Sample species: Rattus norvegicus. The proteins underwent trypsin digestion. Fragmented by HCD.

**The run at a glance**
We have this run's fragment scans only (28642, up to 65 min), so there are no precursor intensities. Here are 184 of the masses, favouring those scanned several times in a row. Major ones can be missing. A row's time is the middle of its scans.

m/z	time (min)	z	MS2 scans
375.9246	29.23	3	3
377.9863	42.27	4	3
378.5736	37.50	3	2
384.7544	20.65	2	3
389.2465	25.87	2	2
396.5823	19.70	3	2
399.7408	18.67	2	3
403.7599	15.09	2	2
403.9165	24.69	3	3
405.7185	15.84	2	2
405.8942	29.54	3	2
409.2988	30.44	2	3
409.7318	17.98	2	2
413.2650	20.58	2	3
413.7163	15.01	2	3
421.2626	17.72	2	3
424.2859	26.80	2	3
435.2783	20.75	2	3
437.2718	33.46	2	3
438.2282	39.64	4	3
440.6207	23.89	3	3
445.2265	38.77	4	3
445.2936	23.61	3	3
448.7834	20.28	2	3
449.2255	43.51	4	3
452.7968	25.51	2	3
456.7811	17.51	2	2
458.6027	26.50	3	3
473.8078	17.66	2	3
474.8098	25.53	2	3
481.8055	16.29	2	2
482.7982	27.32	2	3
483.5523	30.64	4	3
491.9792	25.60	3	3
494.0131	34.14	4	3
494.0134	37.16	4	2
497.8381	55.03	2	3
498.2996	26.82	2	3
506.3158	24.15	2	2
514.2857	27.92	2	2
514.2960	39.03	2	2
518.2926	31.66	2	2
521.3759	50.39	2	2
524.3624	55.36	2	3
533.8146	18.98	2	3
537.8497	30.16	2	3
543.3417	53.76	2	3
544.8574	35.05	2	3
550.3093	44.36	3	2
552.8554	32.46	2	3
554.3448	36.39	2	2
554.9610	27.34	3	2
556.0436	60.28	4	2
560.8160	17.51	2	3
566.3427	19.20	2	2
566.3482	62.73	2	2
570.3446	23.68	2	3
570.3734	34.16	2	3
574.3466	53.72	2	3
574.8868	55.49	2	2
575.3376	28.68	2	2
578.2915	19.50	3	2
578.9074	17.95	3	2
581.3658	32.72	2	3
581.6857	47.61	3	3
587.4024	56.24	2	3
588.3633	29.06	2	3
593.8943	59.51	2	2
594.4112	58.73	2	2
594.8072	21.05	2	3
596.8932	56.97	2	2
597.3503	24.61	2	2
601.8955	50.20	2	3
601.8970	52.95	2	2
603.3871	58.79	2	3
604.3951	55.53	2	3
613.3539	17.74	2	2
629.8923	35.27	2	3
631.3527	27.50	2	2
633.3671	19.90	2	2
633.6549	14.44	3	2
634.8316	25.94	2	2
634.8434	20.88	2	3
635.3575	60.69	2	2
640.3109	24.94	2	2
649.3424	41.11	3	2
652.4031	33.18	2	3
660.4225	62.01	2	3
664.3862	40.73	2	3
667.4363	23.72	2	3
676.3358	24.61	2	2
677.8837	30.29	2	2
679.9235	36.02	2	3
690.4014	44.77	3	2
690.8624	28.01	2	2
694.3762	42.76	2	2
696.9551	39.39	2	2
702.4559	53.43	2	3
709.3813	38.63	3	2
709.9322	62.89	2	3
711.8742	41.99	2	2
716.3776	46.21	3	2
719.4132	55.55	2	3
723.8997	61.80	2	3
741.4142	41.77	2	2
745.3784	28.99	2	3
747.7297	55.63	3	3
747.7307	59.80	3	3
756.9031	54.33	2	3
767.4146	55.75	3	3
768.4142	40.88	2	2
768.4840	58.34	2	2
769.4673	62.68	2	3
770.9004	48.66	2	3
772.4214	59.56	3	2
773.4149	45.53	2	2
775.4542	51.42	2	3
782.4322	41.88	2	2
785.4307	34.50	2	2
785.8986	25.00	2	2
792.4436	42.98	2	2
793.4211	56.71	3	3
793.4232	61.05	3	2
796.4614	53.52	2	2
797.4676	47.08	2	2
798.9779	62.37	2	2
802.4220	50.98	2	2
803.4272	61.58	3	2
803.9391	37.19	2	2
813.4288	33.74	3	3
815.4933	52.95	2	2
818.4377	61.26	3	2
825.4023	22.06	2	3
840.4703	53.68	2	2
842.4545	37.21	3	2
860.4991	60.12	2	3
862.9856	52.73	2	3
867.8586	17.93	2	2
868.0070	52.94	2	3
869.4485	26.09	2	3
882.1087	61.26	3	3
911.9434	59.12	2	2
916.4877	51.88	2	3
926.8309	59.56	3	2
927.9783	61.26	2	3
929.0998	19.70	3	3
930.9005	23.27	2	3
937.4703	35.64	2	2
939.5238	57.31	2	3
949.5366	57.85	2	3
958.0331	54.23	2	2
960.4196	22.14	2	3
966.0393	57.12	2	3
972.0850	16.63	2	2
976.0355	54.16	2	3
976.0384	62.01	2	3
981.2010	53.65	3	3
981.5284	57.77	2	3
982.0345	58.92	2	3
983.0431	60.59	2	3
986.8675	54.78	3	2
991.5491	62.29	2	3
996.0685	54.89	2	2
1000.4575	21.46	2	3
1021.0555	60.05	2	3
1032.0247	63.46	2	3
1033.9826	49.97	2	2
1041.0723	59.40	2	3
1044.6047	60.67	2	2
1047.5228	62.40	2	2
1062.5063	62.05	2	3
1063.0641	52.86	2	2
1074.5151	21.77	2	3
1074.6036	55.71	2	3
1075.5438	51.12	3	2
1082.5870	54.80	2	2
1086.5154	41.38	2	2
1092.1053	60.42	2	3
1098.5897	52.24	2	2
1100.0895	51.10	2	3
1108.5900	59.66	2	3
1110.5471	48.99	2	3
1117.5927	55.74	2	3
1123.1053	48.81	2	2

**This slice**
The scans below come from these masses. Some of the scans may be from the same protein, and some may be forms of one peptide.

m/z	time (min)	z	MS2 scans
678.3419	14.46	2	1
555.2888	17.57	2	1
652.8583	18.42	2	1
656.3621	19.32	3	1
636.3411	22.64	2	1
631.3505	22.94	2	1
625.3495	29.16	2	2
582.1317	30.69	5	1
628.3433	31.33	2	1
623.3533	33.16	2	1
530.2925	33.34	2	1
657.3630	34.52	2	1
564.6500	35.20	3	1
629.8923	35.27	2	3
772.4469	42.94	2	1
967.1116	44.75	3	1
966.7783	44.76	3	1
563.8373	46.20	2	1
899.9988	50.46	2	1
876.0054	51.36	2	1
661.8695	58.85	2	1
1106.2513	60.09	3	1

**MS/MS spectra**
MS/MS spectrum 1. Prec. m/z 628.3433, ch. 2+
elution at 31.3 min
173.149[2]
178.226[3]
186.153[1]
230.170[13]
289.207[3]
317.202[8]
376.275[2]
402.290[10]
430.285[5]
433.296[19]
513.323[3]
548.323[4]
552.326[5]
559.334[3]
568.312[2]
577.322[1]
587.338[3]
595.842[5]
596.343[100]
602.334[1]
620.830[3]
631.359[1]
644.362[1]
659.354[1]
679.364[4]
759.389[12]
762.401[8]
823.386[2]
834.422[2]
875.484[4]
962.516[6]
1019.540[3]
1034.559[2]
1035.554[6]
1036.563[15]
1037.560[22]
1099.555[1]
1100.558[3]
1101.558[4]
Sequences that fit:
#1 (tmt)-SIM(ox)MDGK(tmt) (very strong)
Source protein: Glucose-6-phosphate isomerase (Gpi, Q6P6V0)
Peak annotations:
376.275 → y1 +K(tmt)
433.296 → y2 +G
548.323 → y3 +D
679.364 → y4 +M
317.202 → b1 +(tmt)-S
430.285 → b2 +I
577.322 → b3 +M(ox)
823.386 → b5 +MD
762.401 → y5-CH4SO
875.484 → y6-CH4SO
513.323 → b3-CH4SO
644.362 → b4-CH4SO
759.389 → b5-CH4SO
289.207 → a1
402.290 → a2
596.343 → parent-CH4SO²⁺
230.170 → whole tag

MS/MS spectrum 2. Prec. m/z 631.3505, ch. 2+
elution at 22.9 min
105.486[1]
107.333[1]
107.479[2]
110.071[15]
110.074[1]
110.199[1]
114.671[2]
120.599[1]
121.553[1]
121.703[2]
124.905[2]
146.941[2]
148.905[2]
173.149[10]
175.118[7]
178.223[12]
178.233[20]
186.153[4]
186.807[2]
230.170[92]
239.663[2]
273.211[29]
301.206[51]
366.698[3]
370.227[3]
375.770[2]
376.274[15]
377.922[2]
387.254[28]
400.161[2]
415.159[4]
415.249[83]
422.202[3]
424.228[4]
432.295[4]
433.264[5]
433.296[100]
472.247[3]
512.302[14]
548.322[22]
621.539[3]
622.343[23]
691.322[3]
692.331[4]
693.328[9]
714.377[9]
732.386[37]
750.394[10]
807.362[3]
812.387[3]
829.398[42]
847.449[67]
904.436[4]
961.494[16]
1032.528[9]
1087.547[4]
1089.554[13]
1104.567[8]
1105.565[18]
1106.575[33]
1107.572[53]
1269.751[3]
Sequences that fit:
#1 (tmt)-ANPW(ox)DGK(tmt) (strong)
Source protein: Aflatoxin B1 aldehyde reductase member 2 (Akr7a2, Q8CG45)
Peak annotations:
376.274 → y1 +K(tmt)
433.296 → y2 +G
548.322 → y3 +D
750.394 → y4 +W(ox)
847.449 → y5 +P
424.228 → y5²⁺
961.494 → y6 +N
301.206 → b1 +(tmt)-A
415.249 → b2 +N
512.302 → b3 +P
714.377 → b4 +W(ox)
829.398 → b5 +D
732.386 → y4-H2O
366.698 → y4-H2O²⁺
472.247 → y6-H2O²⁺
273.211 → a1
387.254 → a2
622.343 → parent-H2O²⁺
415.159 → internal PW(ox)D
230.170 → whole tag

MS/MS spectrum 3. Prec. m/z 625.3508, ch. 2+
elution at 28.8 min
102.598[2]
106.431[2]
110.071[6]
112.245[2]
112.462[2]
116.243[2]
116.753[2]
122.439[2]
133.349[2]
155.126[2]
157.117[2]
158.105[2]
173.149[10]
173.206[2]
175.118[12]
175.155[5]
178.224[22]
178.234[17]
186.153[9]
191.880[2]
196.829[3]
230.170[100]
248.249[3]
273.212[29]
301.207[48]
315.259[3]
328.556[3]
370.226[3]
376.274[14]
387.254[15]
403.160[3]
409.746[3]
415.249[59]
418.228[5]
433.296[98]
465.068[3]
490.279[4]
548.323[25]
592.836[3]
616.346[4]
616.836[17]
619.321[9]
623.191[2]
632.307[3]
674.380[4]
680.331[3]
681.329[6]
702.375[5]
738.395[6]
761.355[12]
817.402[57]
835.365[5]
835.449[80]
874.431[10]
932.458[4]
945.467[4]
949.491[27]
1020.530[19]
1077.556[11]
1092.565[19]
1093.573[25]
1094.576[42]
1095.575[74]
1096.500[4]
Compared with scan 2, this peptide measures about 12.00 Da lighter. Recurring here: scan 2's b1, b2, y1, y2 and y3. Shifted by that mass, divided by the ion's charge: that scan's b4 to 702.375, b5 to 817.402, y4 to 738.395, y5 to 835.449, y5²⁺ to 418.228.
Sequences that fit:
#1 (tmt)-ANPW(kyn)DGK(tmt) (strong)
Source protein: Aflatoxin B1 aldehyde reductase member 2 (Akr7a2, Q8CG45)
Peak annotations:
376.274 → y1 +K(tmt)
433.296 → y2 +G
548.323 → y3 +D
738.395 → y4 +W(kyn)
835.449 → y5 +P
418.228 → y5²⁺
949.491 → y6 +N
301.207 → b1 +(tmt)-A
415.249 → b2 +N
702.375 → b4 +PW(kyn)
817.402 → b5 +D
874.431 → b6 +G
932.458 → y6-NH3
273.212 → a1
387.254 → a2
674.380 → a4
616.346 → parent-H2O²⁺
616.836 → parent-NH3²⁺
403.160 → internal PW(kyn)D
230.170 → whole tag

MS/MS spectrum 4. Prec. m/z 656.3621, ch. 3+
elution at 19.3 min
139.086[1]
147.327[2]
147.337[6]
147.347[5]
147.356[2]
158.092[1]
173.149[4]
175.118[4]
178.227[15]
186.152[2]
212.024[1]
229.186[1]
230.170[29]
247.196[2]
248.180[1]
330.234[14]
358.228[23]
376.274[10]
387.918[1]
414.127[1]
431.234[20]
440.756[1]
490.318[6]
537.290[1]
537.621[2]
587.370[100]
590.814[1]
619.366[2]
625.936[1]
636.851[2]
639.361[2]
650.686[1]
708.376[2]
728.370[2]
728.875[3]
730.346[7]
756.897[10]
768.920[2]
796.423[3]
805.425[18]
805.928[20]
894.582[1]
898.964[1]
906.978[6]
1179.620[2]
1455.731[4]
Sequences that fit:
#1 (tmt)-QPPSGPSK(tmt)PSDGQAR (very strong)
Source protein: Leiomodin-1 (Lmod1, A0A0G2K0D3)
Peak annotations:
175.118 → y1 +R
431.234 → y4 +GQA
730.346 → y7 +PSD
708.376 → y12²⁺
756.897 → y13²⁺ +P
805.425 → y14²⁺ +P
358.228 → b1 +(tmt)-Q
639.361 → b4 +PPS
619.366 → b8²⁺
768.920 → b11²⁺ +PSD
158.092 → y1-NH3
796.423 → y14-H2O²⁺
330.234 → a1
650.686 → parent-NH3³⁺
230.170 → whole tag
805.928 → y14²⁺ iso1

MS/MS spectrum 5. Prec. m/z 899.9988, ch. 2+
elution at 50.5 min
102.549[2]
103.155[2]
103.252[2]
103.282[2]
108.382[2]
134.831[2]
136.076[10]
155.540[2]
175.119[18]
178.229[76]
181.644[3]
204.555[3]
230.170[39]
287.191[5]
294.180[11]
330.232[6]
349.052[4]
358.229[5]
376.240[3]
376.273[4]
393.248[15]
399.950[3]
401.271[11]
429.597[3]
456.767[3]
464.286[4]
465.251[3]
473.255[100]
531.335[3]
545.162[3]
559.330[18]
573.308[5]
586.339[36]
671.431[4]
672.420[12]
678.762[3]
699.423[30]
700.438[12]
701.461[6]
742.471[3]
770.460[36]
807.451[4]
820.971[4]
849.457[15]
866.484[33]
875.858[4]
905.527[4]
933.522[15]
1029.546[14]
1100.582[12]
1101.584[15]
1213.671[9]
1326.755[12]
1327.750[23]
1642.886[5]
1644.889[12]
Sequences that fit:
#1 (tmt)-GADILAYPPVVAGGNR (strong)
Source protein: Xaa-Pro aminopeptidase 3 (Xpnpep3, B5DEQ3)
Peak annotations:
175.119 → y1 +R
573.308 → y6
866.484 → y9 +PPV
1029.546 → y10 +Y
1100.582 → y11 +A
1213.671 → y12 +L
1326.755 → y13 +I
287.191 → b1 +(tmt)-G
358.229 → b2 +A
473.255 → b3 +D
586.339 → b4 +I
699.423 → b5 +L
770.460 → b6 +A
933.522 → b7 +Y
849.457 → y9-NH3
330.232 → a2
671.431 → a5
905.527 → a7
294.180 → internal PPV
393.248 → internal PPVV
464.286 → internal PPVVA
136.076 → imm. Y
230.170 → whole tag
1101.584 → y11 iso1

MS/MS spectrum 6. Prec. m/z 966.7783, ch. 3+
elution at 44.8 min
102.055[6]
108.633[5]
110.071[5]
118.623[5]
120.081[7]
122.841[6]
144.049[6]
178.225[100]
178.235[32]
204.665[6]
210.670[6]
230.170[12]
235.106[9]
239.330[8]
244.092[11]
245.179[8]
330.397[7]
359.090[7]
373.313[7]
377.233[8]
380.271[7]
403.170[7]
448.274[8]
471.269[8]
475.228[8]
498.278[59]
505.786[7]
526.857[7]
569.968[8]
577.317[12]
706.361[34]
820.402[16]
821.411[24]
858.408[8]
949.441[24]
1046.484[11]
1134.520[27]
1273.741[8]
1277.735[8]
Sequences that fit:
#1 (tmt)-FAEENEANLVDFEDTSSASN(deam)SHVR (strong)
Source protein: CD109 antigen (Cd109, D4A447)
Peak annotations:
498.278 → y4
858.408 → y8
1046.484 → y10 +TS
377.233 → b1 +(tmt)-F
448.274 → b2 +A
577.317 → b3 +E
706.361 → b4 +E
820.402 → b5 +N
949.441 → b6 +E
1134.520 → b8 +AN
102.055 → imm. E
110.071 → imm. H
120.081 → imm. F
230.170 → whole tag

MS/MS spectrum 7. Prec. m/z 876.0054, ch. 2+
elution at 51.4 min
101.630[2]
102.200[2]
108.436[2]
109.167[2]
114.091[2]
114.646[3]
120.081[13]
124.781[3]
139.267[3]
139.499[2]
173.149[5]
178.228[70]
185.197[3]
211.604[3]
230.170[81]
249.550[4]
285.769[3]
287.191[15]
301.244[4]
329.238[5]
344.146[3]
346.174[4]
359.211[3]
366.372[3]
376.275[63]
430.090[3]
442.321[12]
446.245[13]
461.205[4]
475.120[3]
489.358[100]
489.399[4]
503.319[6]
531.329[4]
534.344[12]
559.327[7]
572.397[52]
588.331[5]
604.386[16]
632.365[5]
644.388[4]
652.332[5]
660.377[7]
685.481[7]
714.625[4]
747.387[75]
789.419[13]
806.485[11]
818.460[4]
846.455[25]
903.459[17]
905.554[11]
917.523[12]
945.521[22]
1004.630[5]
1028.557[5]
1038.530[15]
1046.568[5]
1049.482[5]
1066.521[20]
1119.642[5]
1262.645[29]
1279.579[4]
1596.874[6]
Sequences that fit:
#1 (tmt)-GPFTDVVTTN(deam)LK(tmt) (very strong)
Source protein: Vesicle-associated membrane protein-associated protein A (Vapa, Q9Z270) (or a close relative)
Peak annotations:
376.275 → y1 +K(tmt)
489.358 → y2 +L
604.386 → y3 +N(deam)
806.485 → y5 +TT
905.554 → y6 +V
1004.630 → y7 +V
1119.642 → y8 +D
287.191 → b1 +(tmt)-G
632.365 → b4 +PFT
747.387 → b5 +D
846.455 → b6 +V
945.521 → b7 +V
1046.568 → b8 +T
1262.645 → b10 +TN(deam)
1028.557 → b8-H2O
503.319 → a3
818.460 → a6
917.523 → a7
346.174 → internal PFT
461.205 → internal PFTD
120.081 → imm. F
230.170 → whole tag

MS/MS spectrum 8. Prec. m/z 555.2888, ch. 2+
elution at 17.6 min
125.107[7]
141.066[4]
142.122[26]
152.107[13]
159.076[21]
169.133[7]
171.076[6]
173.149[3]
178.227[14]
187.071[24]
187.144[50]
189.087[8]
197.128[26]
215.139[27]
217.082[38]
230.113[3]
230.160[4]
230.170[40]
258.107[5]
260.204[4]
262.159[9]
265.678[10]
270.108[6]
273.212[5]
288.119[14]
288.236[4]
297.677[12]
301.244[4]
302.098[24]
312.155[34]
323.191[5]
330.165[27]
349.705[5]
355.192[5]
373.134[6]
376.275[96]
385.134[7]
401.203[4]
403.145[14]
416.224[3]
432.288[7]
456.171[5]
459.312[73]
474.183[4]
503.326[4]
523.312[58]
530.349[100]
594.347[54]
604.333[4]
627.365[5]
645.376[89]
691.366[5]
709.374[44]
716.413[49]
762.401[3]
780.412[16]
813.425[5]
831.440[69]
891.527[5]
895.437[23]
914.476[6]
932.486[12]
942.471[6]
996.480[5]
Sequences that fit:
#1 LTDADAM(ox)K(tmt) (very strong)
Source protein: ATP synthase F(1) complex subunit alpha, mitochondrial (Atp5f1a, P15999)
Peak annotations:
376.275 → y1 +K(tmt)
523.312 → y2 +M(ox)
594.347 → y3 +A
709.374 → y4 +D
355.192 → y4²⁺
780.412 → y5 +A
895.437 → y6 +D
996.480 → y7 +T
215.139 → b2 +LT
330.165 → b3 +D
401.203 → b4 +A
459.312 → y2-CH4SO
530.349 → y3-CH4SO
645.376 → y4-CH4SO
691.366 → y4-H2O
323.191 → y4-CH4SO²⁺
716.413 → y5-CH4SO
762.401 → y5-H2O
831.440 → y6-CH4SO
932.486 → y7-CH4SO
197.128 → b2-H2O
312.155 → b3-H2O
187.144 → a2
258.107 → internal ADA
270.108 → internal TDA-H2O
288.119 → internal TDA
302.098 → internal DAD
373.134 → internal DADA
403.145 → internal TDAD
230.170 → whole tag

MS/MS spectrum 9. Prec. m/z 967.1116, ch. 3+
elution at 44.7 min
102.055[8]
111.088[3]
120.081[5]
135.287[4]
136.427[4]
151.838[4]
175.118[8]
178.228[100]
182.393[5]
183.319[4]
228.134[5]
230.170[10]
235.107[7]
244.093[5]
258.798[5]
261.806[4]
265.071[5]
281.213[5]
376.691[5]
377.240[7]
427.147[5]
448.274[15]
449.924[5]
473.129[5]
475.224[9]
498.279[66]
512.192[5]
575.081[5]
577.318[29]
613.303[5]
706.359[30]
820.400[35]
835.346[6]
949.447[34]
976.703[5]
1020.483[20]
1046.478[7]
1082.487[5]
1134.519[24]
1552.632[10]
Sequences that fit:
#1 (tmt)-FAEENEANLVDFEDTSSASN(deam)SHVR picked at isotope +1 (strong)
Source protein: CD109 antigen (Cd109, D4A447)
Peak annotations:
175.118 → y1 +R
498.279 → y4 +SHV
613.303 → y5 +N(deam)
1046.478 → y10
1552.632 → y14
377.240 → b1 +(tmt)-F
448.274 → b2 +A
577.318 → b3 +E
706.359 → b4 +E
820.400 → b5 +N
949.447 → b6 +E
1020.483 → b7 +A
1134.519 → b8 +N
228.134 → internal NL
244.093 → internal EN
102.055 → imm. E
120.081 → imm. F
230.170 → whole tag

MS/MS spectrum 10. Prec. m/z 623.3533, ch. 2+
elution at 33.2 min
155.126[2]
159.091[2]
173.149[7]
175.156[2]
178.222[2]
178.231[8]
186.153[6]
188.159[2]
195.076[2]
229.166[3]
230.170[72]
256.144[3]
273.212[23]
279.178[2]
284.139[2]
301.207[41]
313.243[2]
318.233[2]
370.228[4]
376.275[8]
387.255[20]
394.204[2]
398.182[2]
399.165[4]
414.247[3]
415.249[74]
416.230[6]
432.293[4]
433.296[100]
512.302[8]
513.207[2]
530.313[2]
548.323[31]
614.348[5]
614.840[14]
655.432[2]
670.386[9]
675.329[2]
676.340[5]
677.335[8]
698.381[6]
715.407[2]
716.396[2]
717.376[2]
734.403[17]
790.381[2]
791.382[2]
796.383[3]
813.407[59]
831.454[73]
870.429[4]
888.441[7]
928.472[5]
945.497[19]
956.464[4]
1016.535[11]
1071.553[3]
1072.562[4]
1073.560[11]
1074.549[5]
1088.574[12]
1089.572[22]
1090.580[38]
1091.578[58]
Against scan 3, the neutral mass is about 4.00 Da lighter. The peaks in common include scan 3's b1, b2, y1, y2 and y3. Shifted by that mass: that scan's b4 to 698.381, b5 to 813.407, b6 to 870.429, y4 to 734.403, y5 to 831.454.
Sequences that fit:
#1 (tmt)-ANPWDGK(tmt) (very strong)
Source protein: Aflatoxin B1 aldehyde reductase member 2 (Akr7a2, Q8CG45)
Peak annotations:
376.275 → y1 +K(tmt)
433.296 → y2 +G
548.323 → y3 +D
734.403 → y4 +W
831.454 → y5 +P
416.230 → y5²⁺
945.497 → y6 +N
301.207 → b1 +(tmt)-A
415.249 → b2 +N
512.302 → b3 +P
698.381 → b4 +W
813.407 → b5 +D
870.429 → b6 +G
530.313 → y3-H2O
716.396 → y4-H2O
717.376 → y4-NH3
928.472 → y6-NH3
796.383 → b5-NH3
273.212 → a1
387.255 → a2
670.386 → a4
614.348 → parent-H2O²⁺
614.840 → parent-NH3²⁺
256.144 → internal PW-CO
284.139 → internal PW
398.182 → internal NPW
399.165 → internal PWD
513.207 → internal NPWD
159.091 → imm. W
230.170 → whole tag

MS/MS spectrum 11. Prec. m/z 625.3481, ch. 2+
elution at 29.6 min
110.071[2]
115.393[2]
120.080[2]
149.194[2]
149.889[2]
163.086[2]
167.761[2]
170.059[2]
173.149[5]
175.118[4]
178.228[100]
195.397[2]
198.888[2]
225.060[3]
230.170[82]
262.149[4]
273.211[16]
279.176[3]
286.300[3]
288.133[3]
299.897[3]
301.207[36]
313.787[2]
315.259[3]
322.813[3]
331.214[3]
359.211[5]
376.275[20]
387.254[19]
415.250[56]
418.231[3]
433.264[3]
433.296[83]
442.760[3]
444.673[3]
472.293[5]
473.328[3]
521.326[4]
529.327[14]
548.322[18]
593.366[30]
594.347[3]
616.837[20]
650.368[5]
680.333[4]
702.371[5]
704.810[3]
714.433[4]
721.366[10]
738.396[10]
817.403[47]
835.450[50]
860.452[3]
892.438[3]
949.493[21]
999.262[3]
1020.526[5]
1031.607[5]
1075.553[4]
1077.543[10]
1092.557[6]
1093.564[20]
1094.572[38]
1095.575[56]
Same precursor as scan 3. Recurring here: that scan's b5, y1, y2, y3, y4, y5, y5²⁺ and y6.
Sequences that fit:
#1 (tmt)-ANPW(kyn)DGK(tmt) (strong)
Source protein: Aflatoxin B1 aldehyde reductase member 2 (Akr7a2, Q8CG45)
Peak annotations:
376.275 → y1 +K(tmt)
433.296 → y2 +G
548.322 → y3 +D
738.396 → y4 +W(kyn)
835.450 → y5 +P
418.231 → y5²⁺
949.493 → y6 +N
301.207 → b1 +(tmt)-A
415.250 → b2 +N
702.371 → b4 +PW(kyn)
817.403 → b5 +D
721.366 → y4-NH3
273.211 → a1
387.254 → a2
616.837 → parent-NH3²⁺
288.133 → internal PW(kyn)
230.170 → whole tag

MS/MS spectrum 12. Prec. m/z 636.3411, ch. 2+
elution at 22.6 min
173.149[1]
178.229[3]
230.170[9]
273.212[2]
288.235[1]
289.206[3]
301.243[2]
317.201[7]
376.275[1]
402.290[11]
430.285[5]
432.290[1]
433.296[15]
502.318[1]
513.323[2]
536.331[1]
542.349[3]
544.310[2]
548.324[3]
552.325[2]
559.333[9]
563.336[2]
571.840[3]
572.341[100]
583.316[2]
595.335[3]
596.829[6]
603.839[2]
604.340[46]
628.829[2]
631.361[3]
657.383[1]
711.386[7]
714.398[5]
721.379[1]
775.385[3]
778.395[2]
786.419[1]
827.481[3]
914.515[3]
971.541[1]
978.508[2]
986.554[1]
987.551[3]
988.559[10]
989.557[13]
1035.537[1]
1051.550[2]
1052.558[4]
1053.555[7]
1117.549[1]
Relative to scan 1, the neutral mass is about 16.00 Da heavier. Recurring here: scan 1's b1, b2, y1, y2 and y3.
Sequences that fit:
#1 (tmt)-SIM(ox)M(ox)DGK(tmt) (strong)
Source protein: Glucose-6-phosphate isomerase (Gpi, Q6P6V0)
Peak annotations:
376.275 → y1 +K(tmt)
433.296 → y2 +G
548.324 → y3 +D
317.201 → b1 +(tmt)-S
430.285 → b2 +I
631.361 → y4-CH4SO
778.395 → y5-CH4SO
513.323 → b3-CH4SO
775.385 → b5-CH4SO
289.206 → a1
402.290 → a2
604.340 → parent-CH4SO²⁺
230.170 → whole tag

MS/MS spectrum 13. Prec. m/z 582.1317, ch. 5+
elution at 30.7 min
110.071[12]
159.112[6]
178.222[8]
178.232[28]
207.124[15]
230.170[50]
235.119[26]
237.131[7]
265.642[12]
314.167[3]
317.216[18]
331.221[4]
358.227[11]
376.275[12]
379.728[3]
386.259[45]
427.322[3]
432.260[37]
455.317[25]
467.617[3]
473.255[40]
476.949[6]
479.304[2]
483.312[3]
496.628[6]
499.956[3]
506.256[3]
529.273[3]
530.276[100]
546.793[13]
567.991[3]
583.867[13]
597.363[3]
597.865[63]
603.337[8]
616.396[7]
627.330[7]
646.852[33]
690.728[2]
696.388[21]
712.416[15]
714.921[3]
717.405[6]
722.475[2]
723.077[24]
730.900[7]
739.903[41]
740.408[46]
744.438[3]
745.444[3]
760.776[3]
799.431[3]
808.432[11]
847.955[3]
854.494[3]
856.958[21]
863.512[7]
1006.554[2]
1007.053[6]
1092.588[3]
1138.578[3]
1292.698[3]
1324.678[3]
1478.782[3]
Sequences that fit:
#1 (tmt)-QDGPLPK(tmt)PHSVSLNDTETRK(tmt) (very strong)
Source protein: Vesicle-associated membrane protein-associated protein A (Vapa, Q9Z270)
Peak annotations:
376.275 → y1 +K(tmt)
317.216 → y3²⁺ +TR
863.512 → y5 +TE
432.260 → y5²⁺
1092.588 → y7 +ND
546.793 → y7²⁺
603.337 → y8²⁺ +L
1292.698 → y9 +S
646.852 → y9²⁺
696.388 → y10²⁺ +V
739.903 → y11²⁺ +S
808.432 → y12²⁺ +H
856.958 → y13²⁺ +P
690.728 → y14³⁺ +K(tmt)
723.077 → y15³⁺ +P
760.776 → y16³⁺ +L
358.227 → b1 +(tmt)-Q
473.255 → b2 +D
530.276 → b3 +G
627.330 → b4 +P
740.408 → b5 +L
597.865 → b7²⁺ +PK(tmt)
714.921 → b9²⁺ +PH
476.949 → b9³⁺
567.991 → b12³⁺ +SVS
616.396 → y3-NH3
745.444 → y4-NH3
730.900 → y11-H2O²⁺
799.431 → y12-H2O²⁺
847.955 → y13-H2O²⁺
712.416 → a5
207.124 → internal PH-CO
235.119 → internal PH
427.322 → internal PK(tmt)-CO
455.317 → internal PK(tmt)
110.071 → imm. H
230.170 → whole tag

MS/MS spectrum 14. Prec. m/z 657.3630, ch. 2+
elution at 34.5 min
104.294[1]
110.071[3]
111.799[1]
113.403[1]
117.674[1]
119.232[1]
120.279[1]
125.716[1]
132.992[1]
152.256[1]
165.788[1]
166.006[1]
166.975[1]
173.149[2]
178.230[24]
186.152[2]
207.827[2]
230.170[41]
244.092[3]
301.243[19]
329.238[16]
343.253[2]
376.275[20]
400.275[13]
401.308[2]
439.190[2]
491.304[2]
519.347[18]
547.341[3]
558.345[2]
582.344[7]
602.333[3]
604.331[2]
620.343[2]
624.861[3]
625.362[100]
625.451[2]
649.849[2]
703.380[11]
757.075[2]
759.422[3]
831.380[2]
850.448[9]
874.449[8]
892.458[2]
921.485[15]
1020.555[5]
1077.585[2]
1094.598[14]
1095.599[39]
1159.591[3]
Sequences that fit:
#1 (tmt)-VAFM(ox)EDK(tmt) (very strong)
Source protein: E1 ubiquitin-activating enzyme (Uba1y, A0ABK0LD70)
Peak annotations:
376.275 → y1 +K(tmt)
491.304 → y2 +D
620.343 → y3 +E
329.238 → b1 +(tmt)-V
400.275 → b2 +A
547.341 → b3 +F
602.333 → y3-H2O
703.380 → y4-CH4SO
850.448 → y5-CH4SO
921.485 → y6-CH4SO
759.422 → b5-CH4SO
874.449 → b6-CH4SO
301.243 → a1
519.347 → a3
625.362 → parent-CH4SO²⁺
230.170 → whole tag

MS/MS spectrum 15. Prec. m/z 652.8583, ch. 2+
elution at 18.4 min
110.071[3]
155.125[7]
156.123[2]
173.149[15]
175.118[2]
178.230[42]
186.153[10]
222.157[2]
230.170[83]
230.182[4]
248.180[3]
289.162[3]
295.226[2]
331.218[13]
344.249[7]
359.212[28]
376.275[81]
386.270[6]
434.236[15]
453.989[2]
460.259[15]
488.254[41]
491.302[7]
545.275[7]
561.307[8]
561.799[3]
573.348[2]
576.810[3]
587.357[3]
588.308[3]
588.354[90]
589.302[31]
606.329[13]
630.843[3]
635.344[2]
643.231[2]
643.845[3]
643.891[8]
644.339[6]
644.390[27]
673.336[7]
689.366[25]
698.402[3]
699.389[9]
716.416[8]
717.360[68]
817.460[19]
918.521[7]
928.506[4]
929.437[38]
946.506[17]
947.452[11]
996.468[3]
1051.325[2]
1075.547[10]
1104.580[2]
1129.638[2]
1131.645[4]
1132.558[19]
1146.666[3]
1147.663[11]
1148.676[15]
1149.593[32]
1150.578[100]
Sequences that fit:
#1 (tmt)-EETQPDK(tmt) (very strong)
Source protein: Leiomodin-1 (Lmod1, A0A0G2K0D3)
Peak annotations:
376.275 → y1 +K(tmt)
491.302 → y2 +D
588.354 → y3 +P
716.416 → y4 +Q
817.460 → y5 +T
946.506 → y6 +E
359.212 → b1 +(tmt)-E
488.254 → b2 +E
589.302 → b3 +T
717.360 → b4 +Q
929.437 → b6 +PD
698.402 → y4-H2O
699.389 → y4-NH3
331.218 → a1
460.259 → a2
561.307 → a3
689.366 → a4
644.339 → parent-NH3²⁺
230.170 → whole tag

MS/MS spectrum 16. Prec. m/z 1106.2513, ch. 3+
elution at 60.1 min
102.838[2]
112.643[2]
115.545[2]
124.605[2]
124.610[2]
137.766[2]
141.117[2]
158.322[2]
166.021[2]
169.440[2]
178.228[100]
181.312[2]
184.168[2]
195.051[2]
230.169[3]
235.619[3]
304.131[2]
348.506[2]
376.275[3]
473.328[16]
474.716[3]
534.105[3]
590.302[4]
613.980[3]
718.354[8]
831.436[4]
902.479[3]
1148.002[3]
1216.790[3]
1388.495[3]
Sequences that fit:
#1 (tmt)-SGTDGAIALTGVDDAYPLEEFQ(deam)HLLPK(tmt) (very weak)
#2 (tmt)-SGTDGAIALTGVDDAYPLEEFQHLLPK(tmt) picked at isotope +1 (very weak)
Deamidation and a 13C precursor both add about 1 Da.
Source protein: Xaa-Pro aminopeptidase 3 (Xpnpep3, B5DEQ3), if the peptide is right
Peak annotations (top candidate):
376.275 → y1 +K(tmt)
473.328 → y2 +P
590.302 → b4
718.354 → b6 +GA
831.436 → b7 +I
902.479 → b8 +A
230.169 → whole tag

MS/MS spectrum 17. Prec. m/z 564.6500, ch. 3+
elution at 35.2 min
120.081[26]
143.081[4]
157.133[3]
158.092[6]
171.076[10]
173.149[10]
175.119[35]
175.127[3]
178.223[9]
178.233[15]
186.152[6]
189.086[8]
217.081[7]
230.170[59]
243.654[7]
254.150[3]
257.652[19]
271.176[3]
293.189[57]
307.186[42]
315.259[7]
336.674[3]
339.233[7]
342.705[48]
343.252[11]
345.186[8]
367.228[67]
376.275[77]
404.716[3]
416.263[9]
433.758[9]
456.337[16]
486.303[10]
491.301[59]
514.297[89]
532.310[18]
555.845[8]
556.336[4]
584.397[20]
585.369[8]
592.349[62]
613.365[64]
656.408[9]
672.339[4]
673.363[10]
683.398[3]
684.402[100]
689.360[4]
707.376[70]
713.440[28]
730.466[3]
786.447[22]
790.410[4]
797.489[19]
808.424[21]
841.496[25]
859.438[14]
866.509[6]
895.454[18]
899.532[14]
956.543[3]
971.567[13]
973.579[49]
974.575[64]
Sequences that fit:
#1 (tmt)-HFVALSTN(deam)TDK(tmt) (very strong)
Source protein: Glucose-6-phosphate isomerase (Gpi, Q6P6V0)
Peak annotations:
376.275 → y1 +K(tmt)
491.301 → y2 +D
592.349 → y3 +T
707.376 → y4 +N(deam)
808.424 → y5 +T
404.716 → y5²⁺
895.454 → y6 +S
367.228 → b1 +(tmt)-H
514.297 → b2 +F
257.652 → b2²⁺
613.365 → b3 +V
307.186 → b3²⁺
684.402 → b4 +A
342.705 → b4²⁺
797.489 → b5 +L
689.360 → y4-H2O
345.186 → y4-H2O²⁺
790.410 → y5-H2O
866.509 → b6-H2O
433.758 → b6-H2O²⁺
339.233 → a1
486.303 → a2
585.369 → a3
656.408 → a4
171.076 → internal ST-H2O
189.086 → internal ST
217.081 → internal TN(deam)
120.081 → imm. F
230.170 → whole tag

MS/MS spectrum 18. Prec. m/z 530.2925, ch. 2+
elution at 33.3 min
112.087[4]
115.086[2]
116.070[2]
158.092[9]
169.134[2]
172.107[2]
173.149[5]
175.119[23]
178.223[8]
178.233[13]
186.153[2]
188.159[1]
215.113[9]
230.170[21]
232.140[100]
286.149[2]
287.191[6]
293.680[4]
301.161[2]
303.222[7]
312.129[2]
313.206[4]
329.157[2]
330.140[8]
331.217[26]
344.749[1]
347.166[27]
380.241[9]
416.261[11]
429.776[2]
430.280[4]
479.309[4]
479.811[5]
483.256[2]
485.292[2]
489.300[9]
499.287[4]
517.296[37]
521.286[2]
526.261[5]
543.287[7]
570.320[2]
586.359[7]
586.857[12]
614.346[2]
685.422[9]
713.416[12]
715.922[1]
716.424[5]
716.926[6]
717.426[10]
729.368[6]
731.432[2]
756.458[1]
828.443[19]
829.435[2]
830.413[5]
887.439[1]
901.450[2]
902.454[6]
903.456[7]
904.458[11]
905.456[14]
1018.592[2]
Sequences that fit:
#1 (tmt)-TWPVN(deam)GR (very strong)
Source protein: Xaa-Pro aminopeptidase 3 (Xpnpep3, B5DEQ3)
Peak annotations:
175.119 → y1 +R
232.140 → y2 +G
347.166 → y3 +N(deam)
543.287 → y5 +PV
729.368 → y6 +W
331.217 → b1 +(tmt)-T
517.296 → b2 +W
614.346 → b3 +P
713.416 → b4 +V
828.443 → b5 +N(deam)
158.092 → y1-NH3
215.113 → y2-NH3
329.157 → y3-H2O
330.140 → y3-NH3
526.261 → y5-NH3
499.287 → b2-H2O
303.222 → a1
489.300 → a2
586.359 → a3
685.422 → a4
521.286 → parent-H2O²⁺
112.087 → imm. R-NH3
230.170 → whole tag

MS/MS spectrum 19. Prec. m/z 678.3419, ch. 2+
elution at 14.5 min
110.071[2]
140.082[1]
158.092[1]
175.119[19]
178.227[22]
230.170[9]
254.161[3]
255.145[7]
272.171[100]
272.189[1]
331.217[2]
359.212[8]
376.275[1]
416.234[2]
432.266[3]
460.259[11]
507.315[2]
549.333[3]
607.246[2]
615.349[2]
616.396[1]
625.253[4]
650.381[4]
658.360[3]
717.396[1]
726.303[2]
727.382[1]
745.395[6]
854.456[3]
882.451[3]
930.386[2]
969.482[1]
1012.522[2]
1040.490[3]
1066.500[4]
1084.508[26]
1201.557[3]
Sequences that fit:
#1 (tmt)-ETPTSHSDPR (very strong)
Source protein: Ubiquitin carboxyl-terminal hydrolase 28 (Usp28, D3ZJ96)
Peak annotations:
175.119 → y1 +R
272.171 → y2 +P
359.212 → b1 +(tmt)-E
460.259 → b2 +T
658.360 → b4 +PT
745.395 → b5 +S
882.451 → b6 +H
969.482 → b7 +S
1084.508 → b8 +D
158.092 → y1-NH3
254.161 → y2-H2O
255.145 → y2-NH3
727.382 → b5-H2O
1066.500 → b8-H2O
331.217 → a1
432.266 → a2
717.396 → a5
854.456 → a6
625.253 → internal PTSHSD
110.071 → imm. H
230.170 → whole tag

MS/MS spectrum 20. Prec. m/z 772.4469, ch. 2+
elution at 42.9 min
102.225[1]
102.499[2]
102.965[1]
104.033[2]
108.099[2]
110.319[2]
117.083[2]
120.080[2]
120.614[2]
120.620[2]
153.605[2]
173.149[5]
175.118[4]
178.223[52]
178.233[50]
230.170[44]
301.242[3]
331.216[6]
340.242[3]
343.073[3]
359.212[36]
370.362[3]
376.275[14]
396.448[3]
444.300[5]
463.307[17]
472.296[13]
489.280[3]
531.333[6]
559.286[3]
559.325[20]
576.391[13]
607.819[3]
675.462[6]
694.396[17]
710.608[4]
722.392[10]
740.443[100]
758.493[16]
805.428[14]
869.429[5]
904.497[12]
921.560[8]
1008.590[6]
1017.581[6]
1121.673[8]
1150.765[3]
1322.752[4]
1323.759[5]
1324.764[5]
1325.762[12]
Sequences that fit:
#1 (tmt)-EISYM(ox)VISK(tmt) (very strong)
Source protein: CD109 antigen (Cd109, D4A447)
Peak annotations:
376.275 → y1 +K(tmt)
463.307 → y2 +S
576.391 → y3 +I
675.462 → y4 +V
359.212 → b1 +(tmt)-E
472.296 → b2 +I
559.325 → b3 +S
722.392 → b4 +Y
869.429 → b5 +M(ox)
758.493 → y5-CH4SO
921.560 → y6-CH4SO
1008.590 → y7-CH4SO
1121.673 → y8-CH4SO
805.428 → b5-CH4SO
904.497 → b6-CH4SO
1017.581 → b7-CH4SO
331.216 → a1
444.300 → a2
531.333 → a3
694.396 → a4
740.443 → parent-CH4SO²⁺
230.170 → whole tag

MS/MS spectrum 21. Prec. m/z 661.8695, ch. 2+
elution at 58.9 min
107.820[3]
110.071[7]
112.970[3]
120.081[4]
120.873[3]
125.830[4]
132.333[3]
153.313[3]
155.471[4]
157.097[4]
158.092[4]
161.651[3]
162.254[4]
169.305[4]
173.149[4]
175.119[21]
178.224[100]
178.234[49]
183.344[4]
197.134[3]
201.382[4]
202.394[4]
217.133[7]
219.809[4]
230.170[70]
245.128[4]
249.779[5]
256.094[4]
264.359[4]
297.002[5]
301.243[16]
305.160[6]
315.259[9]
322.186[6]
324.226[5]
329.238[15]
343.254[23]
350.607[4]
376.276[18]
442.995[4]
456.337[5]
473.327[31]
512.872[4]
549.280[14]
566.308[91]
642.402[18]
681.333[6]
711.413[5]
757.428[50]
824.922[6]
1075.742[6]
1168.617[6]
Sequences that fit:
#1 (tmt)-LLADDPFFR (very strong)
Source protein: Atypical kinase COQ8B, mitochondrial (Coq8b, Q6AY19)
Peak annotations:
175.119 → y1 +R
322.186 → y2 +F
566.308 → y4 +PF
681.333 → y5 +D
343.254 → b1 +(tmt)-L
456.337 → b2 +L
642.402 → b4 +AD
757.428 → b5 +D
158.092 → y1-NH3
305.160 → y2-NH3
549.280 → y4-NH3
315.259 → a1
120.081 → imm. F
230.170 → whole tag

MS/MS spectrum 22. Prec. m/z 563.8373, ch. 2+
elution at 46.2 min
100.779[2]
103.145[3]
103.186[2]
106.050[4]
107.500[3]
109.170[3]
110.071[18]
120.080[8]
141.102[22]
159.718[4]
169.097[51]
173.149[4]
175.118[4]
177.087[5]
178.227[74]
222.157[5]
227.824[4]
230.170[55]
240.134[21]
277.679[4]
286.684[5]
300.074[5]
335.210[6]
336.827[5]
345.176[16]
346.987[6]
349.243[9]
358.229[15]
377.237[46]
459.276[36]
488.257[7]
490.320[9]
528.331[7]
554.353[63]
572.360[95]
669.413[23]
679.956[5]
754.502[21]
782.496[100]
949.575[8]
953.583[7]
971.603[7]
Sequences that fit:
#1 (tmt)-QTLPLPAAS (very strong)
Source protein: Atypical kinase COQ8B, mitochondrial (Coq8b, Q6AY19)
Peak annotations:
106.050 → y1 +S
177.087 → y2 +A
345.176 → y4 +PA
358.229 → b1 +(tmt)-Q
459.276 → b2 +T
572.360 → b3 +L
669.413 → b4 +P
782.496 → b5 +L
554.353 → b3-H2O
754.502 → a5
141.102 → internal PA-CO
169.097 → internal PA
240.134 → internal PAA
230.170 → whole tag

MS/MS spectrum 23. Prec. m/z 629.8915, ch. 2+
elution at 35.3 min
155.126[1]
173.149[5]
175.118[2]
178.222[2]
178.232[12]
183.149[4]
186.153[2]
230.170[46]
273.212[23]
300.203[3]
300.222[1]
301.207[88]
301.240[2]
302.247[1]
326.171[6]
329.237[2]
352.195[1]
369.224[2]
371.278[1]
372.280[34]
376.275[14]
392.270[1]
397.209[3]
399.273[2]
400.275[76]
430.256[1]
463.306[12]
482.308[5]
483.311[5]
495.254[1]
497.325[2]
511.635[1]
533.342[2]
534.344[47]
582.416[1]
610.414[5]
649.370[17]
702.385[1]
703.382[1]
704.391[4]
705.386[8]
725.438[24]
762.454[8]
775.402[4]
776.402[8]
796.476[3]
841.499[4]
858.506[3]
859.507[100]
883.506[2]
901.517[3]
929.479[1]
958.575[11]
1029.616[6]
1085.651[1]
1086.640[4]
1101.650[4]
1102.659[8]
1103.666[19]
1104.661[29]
Sequences that fit:
#1 (tmt)-AVPLN(deam)ASK(tmt) (very strong)
Source protein: Vesicle-associated membrane protein-associated protein A (Vapa, Q9Z270)
Peak annotations:
376.275 → y1 +K(tmt)
463.306 → y2 +S
534.344 → y3 +A
649.370 → y4 +N(deam)
762.454 → y5 +L
859.507 → y6 +P
430.256 → y6²⁺
958.575 → y7 +V
301.207 → b1 +(tmt)-A
400.275 → b2 +V
497.325 → b3 +P
610.414 → b4 +L
725.438 → b5 +N(deam)
796.476 → b6 +A
883.506 → b7 +S
841.499 → y6-H2O
273.212 → a1
372.280 → a2
582.416 → a4
326.171 → internal PLN(deam)
397.209 → internal PLN(deam)A
230.170 → whole tag

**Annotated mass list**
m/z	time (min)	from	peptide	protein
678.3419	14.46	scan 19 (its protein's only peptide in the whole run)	(tmt)-ETPTSHSDPR	Usp28 (rests on one peptide)
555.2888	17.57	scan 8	LTDADAM(ox)K(tmt)	Atp5f1a
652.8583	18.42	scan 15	(tmt)-EETQPDK(tmt)	Lmod1
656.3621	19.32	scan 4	(tmt)-QPPSGPSK(tmt)PSDGQAR	Lmod1
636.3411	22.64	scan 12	(tmt)-SIM(ox)M(ox)DGK(tmt)	Gpi
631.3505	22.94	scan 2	(tmt)-ANPW(ox)DGK(tmt)	Akr7a2
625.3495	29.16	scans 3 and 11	(tmt)-ANPW(kyn)DGK(tmt)	Akr7a2
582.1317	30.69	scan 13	(tmt)-QDGPLPK(tmt)PHSVSLNDTETRK(tmt)	Vapa
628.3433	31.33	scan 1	(tmt)-SIM(ox)MDGK(tmt)	Gpi
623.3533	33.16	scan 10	(tmt)-ANPWDGK(tmt)	Akr7a2
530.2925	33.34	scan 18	(tmt)-TWPVN(deam)GR	Xpnpep3
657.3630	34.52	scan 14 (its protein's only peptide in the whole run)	(tmt)-VAFM(ox)EDK(tmt)	Uba1y (rests on one peptide)
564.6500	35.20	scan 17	(tmt)-HFVALSTN(deam)TDK(tmt)	Gpi
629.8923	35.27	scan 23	(tmt)-AVPLN(deam)ASK(tmt)	Vapa
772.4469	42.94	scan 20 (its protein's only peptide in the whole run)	(tmt)-EISYM(ox)VISK(tmt)	Cd109 (rests on one peptide)
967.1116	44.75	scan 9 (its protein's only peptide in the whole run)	(tmt)-FAEENEANLVDFEDTSSASN(deam)SHVR picked at isotope +1	Cd109 (rests on one peptide)
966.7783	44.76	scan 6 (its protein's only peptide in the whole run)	(tmt)-FAEENEANLVDFEDTSSASN(deam)SHVR	Cd109 (rests on one peptide)
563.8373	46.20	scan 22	(tmt)-QTLPLPAAS	Coq8b
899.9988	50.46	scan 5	(tmt)-GADILAYPPVVAGGNR	Xpnpep3
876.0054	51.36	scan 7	(tmt)-GPFTDVVTTN(deam)LK(tmt)	Vapa (or a close relative)
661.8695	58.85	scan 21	(tmt)-LLADDPFFR	Coq8b
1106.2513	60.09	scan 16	(tmt)-SGTDGAIALTGVDDAYPLEEFQ(deam)HLLPK(tmt) (only a guess)	Xpnpep3, if the peptide is right

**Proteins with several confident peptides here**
- Scans 1, 12 and 17: 2 peptides of Glucose-6-phosphate isomerase (Gpi, Q6P6V0). These scans cover residues 110-116 and 242-252 of its 558 residues.
- Scans 4 and 15: 2 peptides of Leiomodin-1 (Lmod1, A0A0G2K0D3). These scans cover residues 271-277 and 289-303 of its 595 residues.
- Scans 5 and 18: 2 peptides of Xaa-Pro aminopeptidase 3 (Xpnpep3, B5DEQ3). These scans cover residues 294-309 and 346-352 of its 506 residues. Scan 16 may belong here too.
- Scans 6, 9 and 20: 2 peptides of CD109 antigen (Cd109, D4A447). These scans cover residues 497-505 and 666-689 of its 1442 residues.
- Scans 7, 13 and 23: 3 peptides of Vesicle-associated membrane protein-associated protein A (Vapa, Q9Z270). These scans cover residues 27-38 and 147-174 of its 249 residues. 1 of the peptides could also come from a close relative.
- Scans 21 and 22: 2 peptides of Atypical kinase COQ8B, mitochondrial (Coq8b, Q6AY19). These scans cover residues 296-304 and 520-528 of its 528 residues.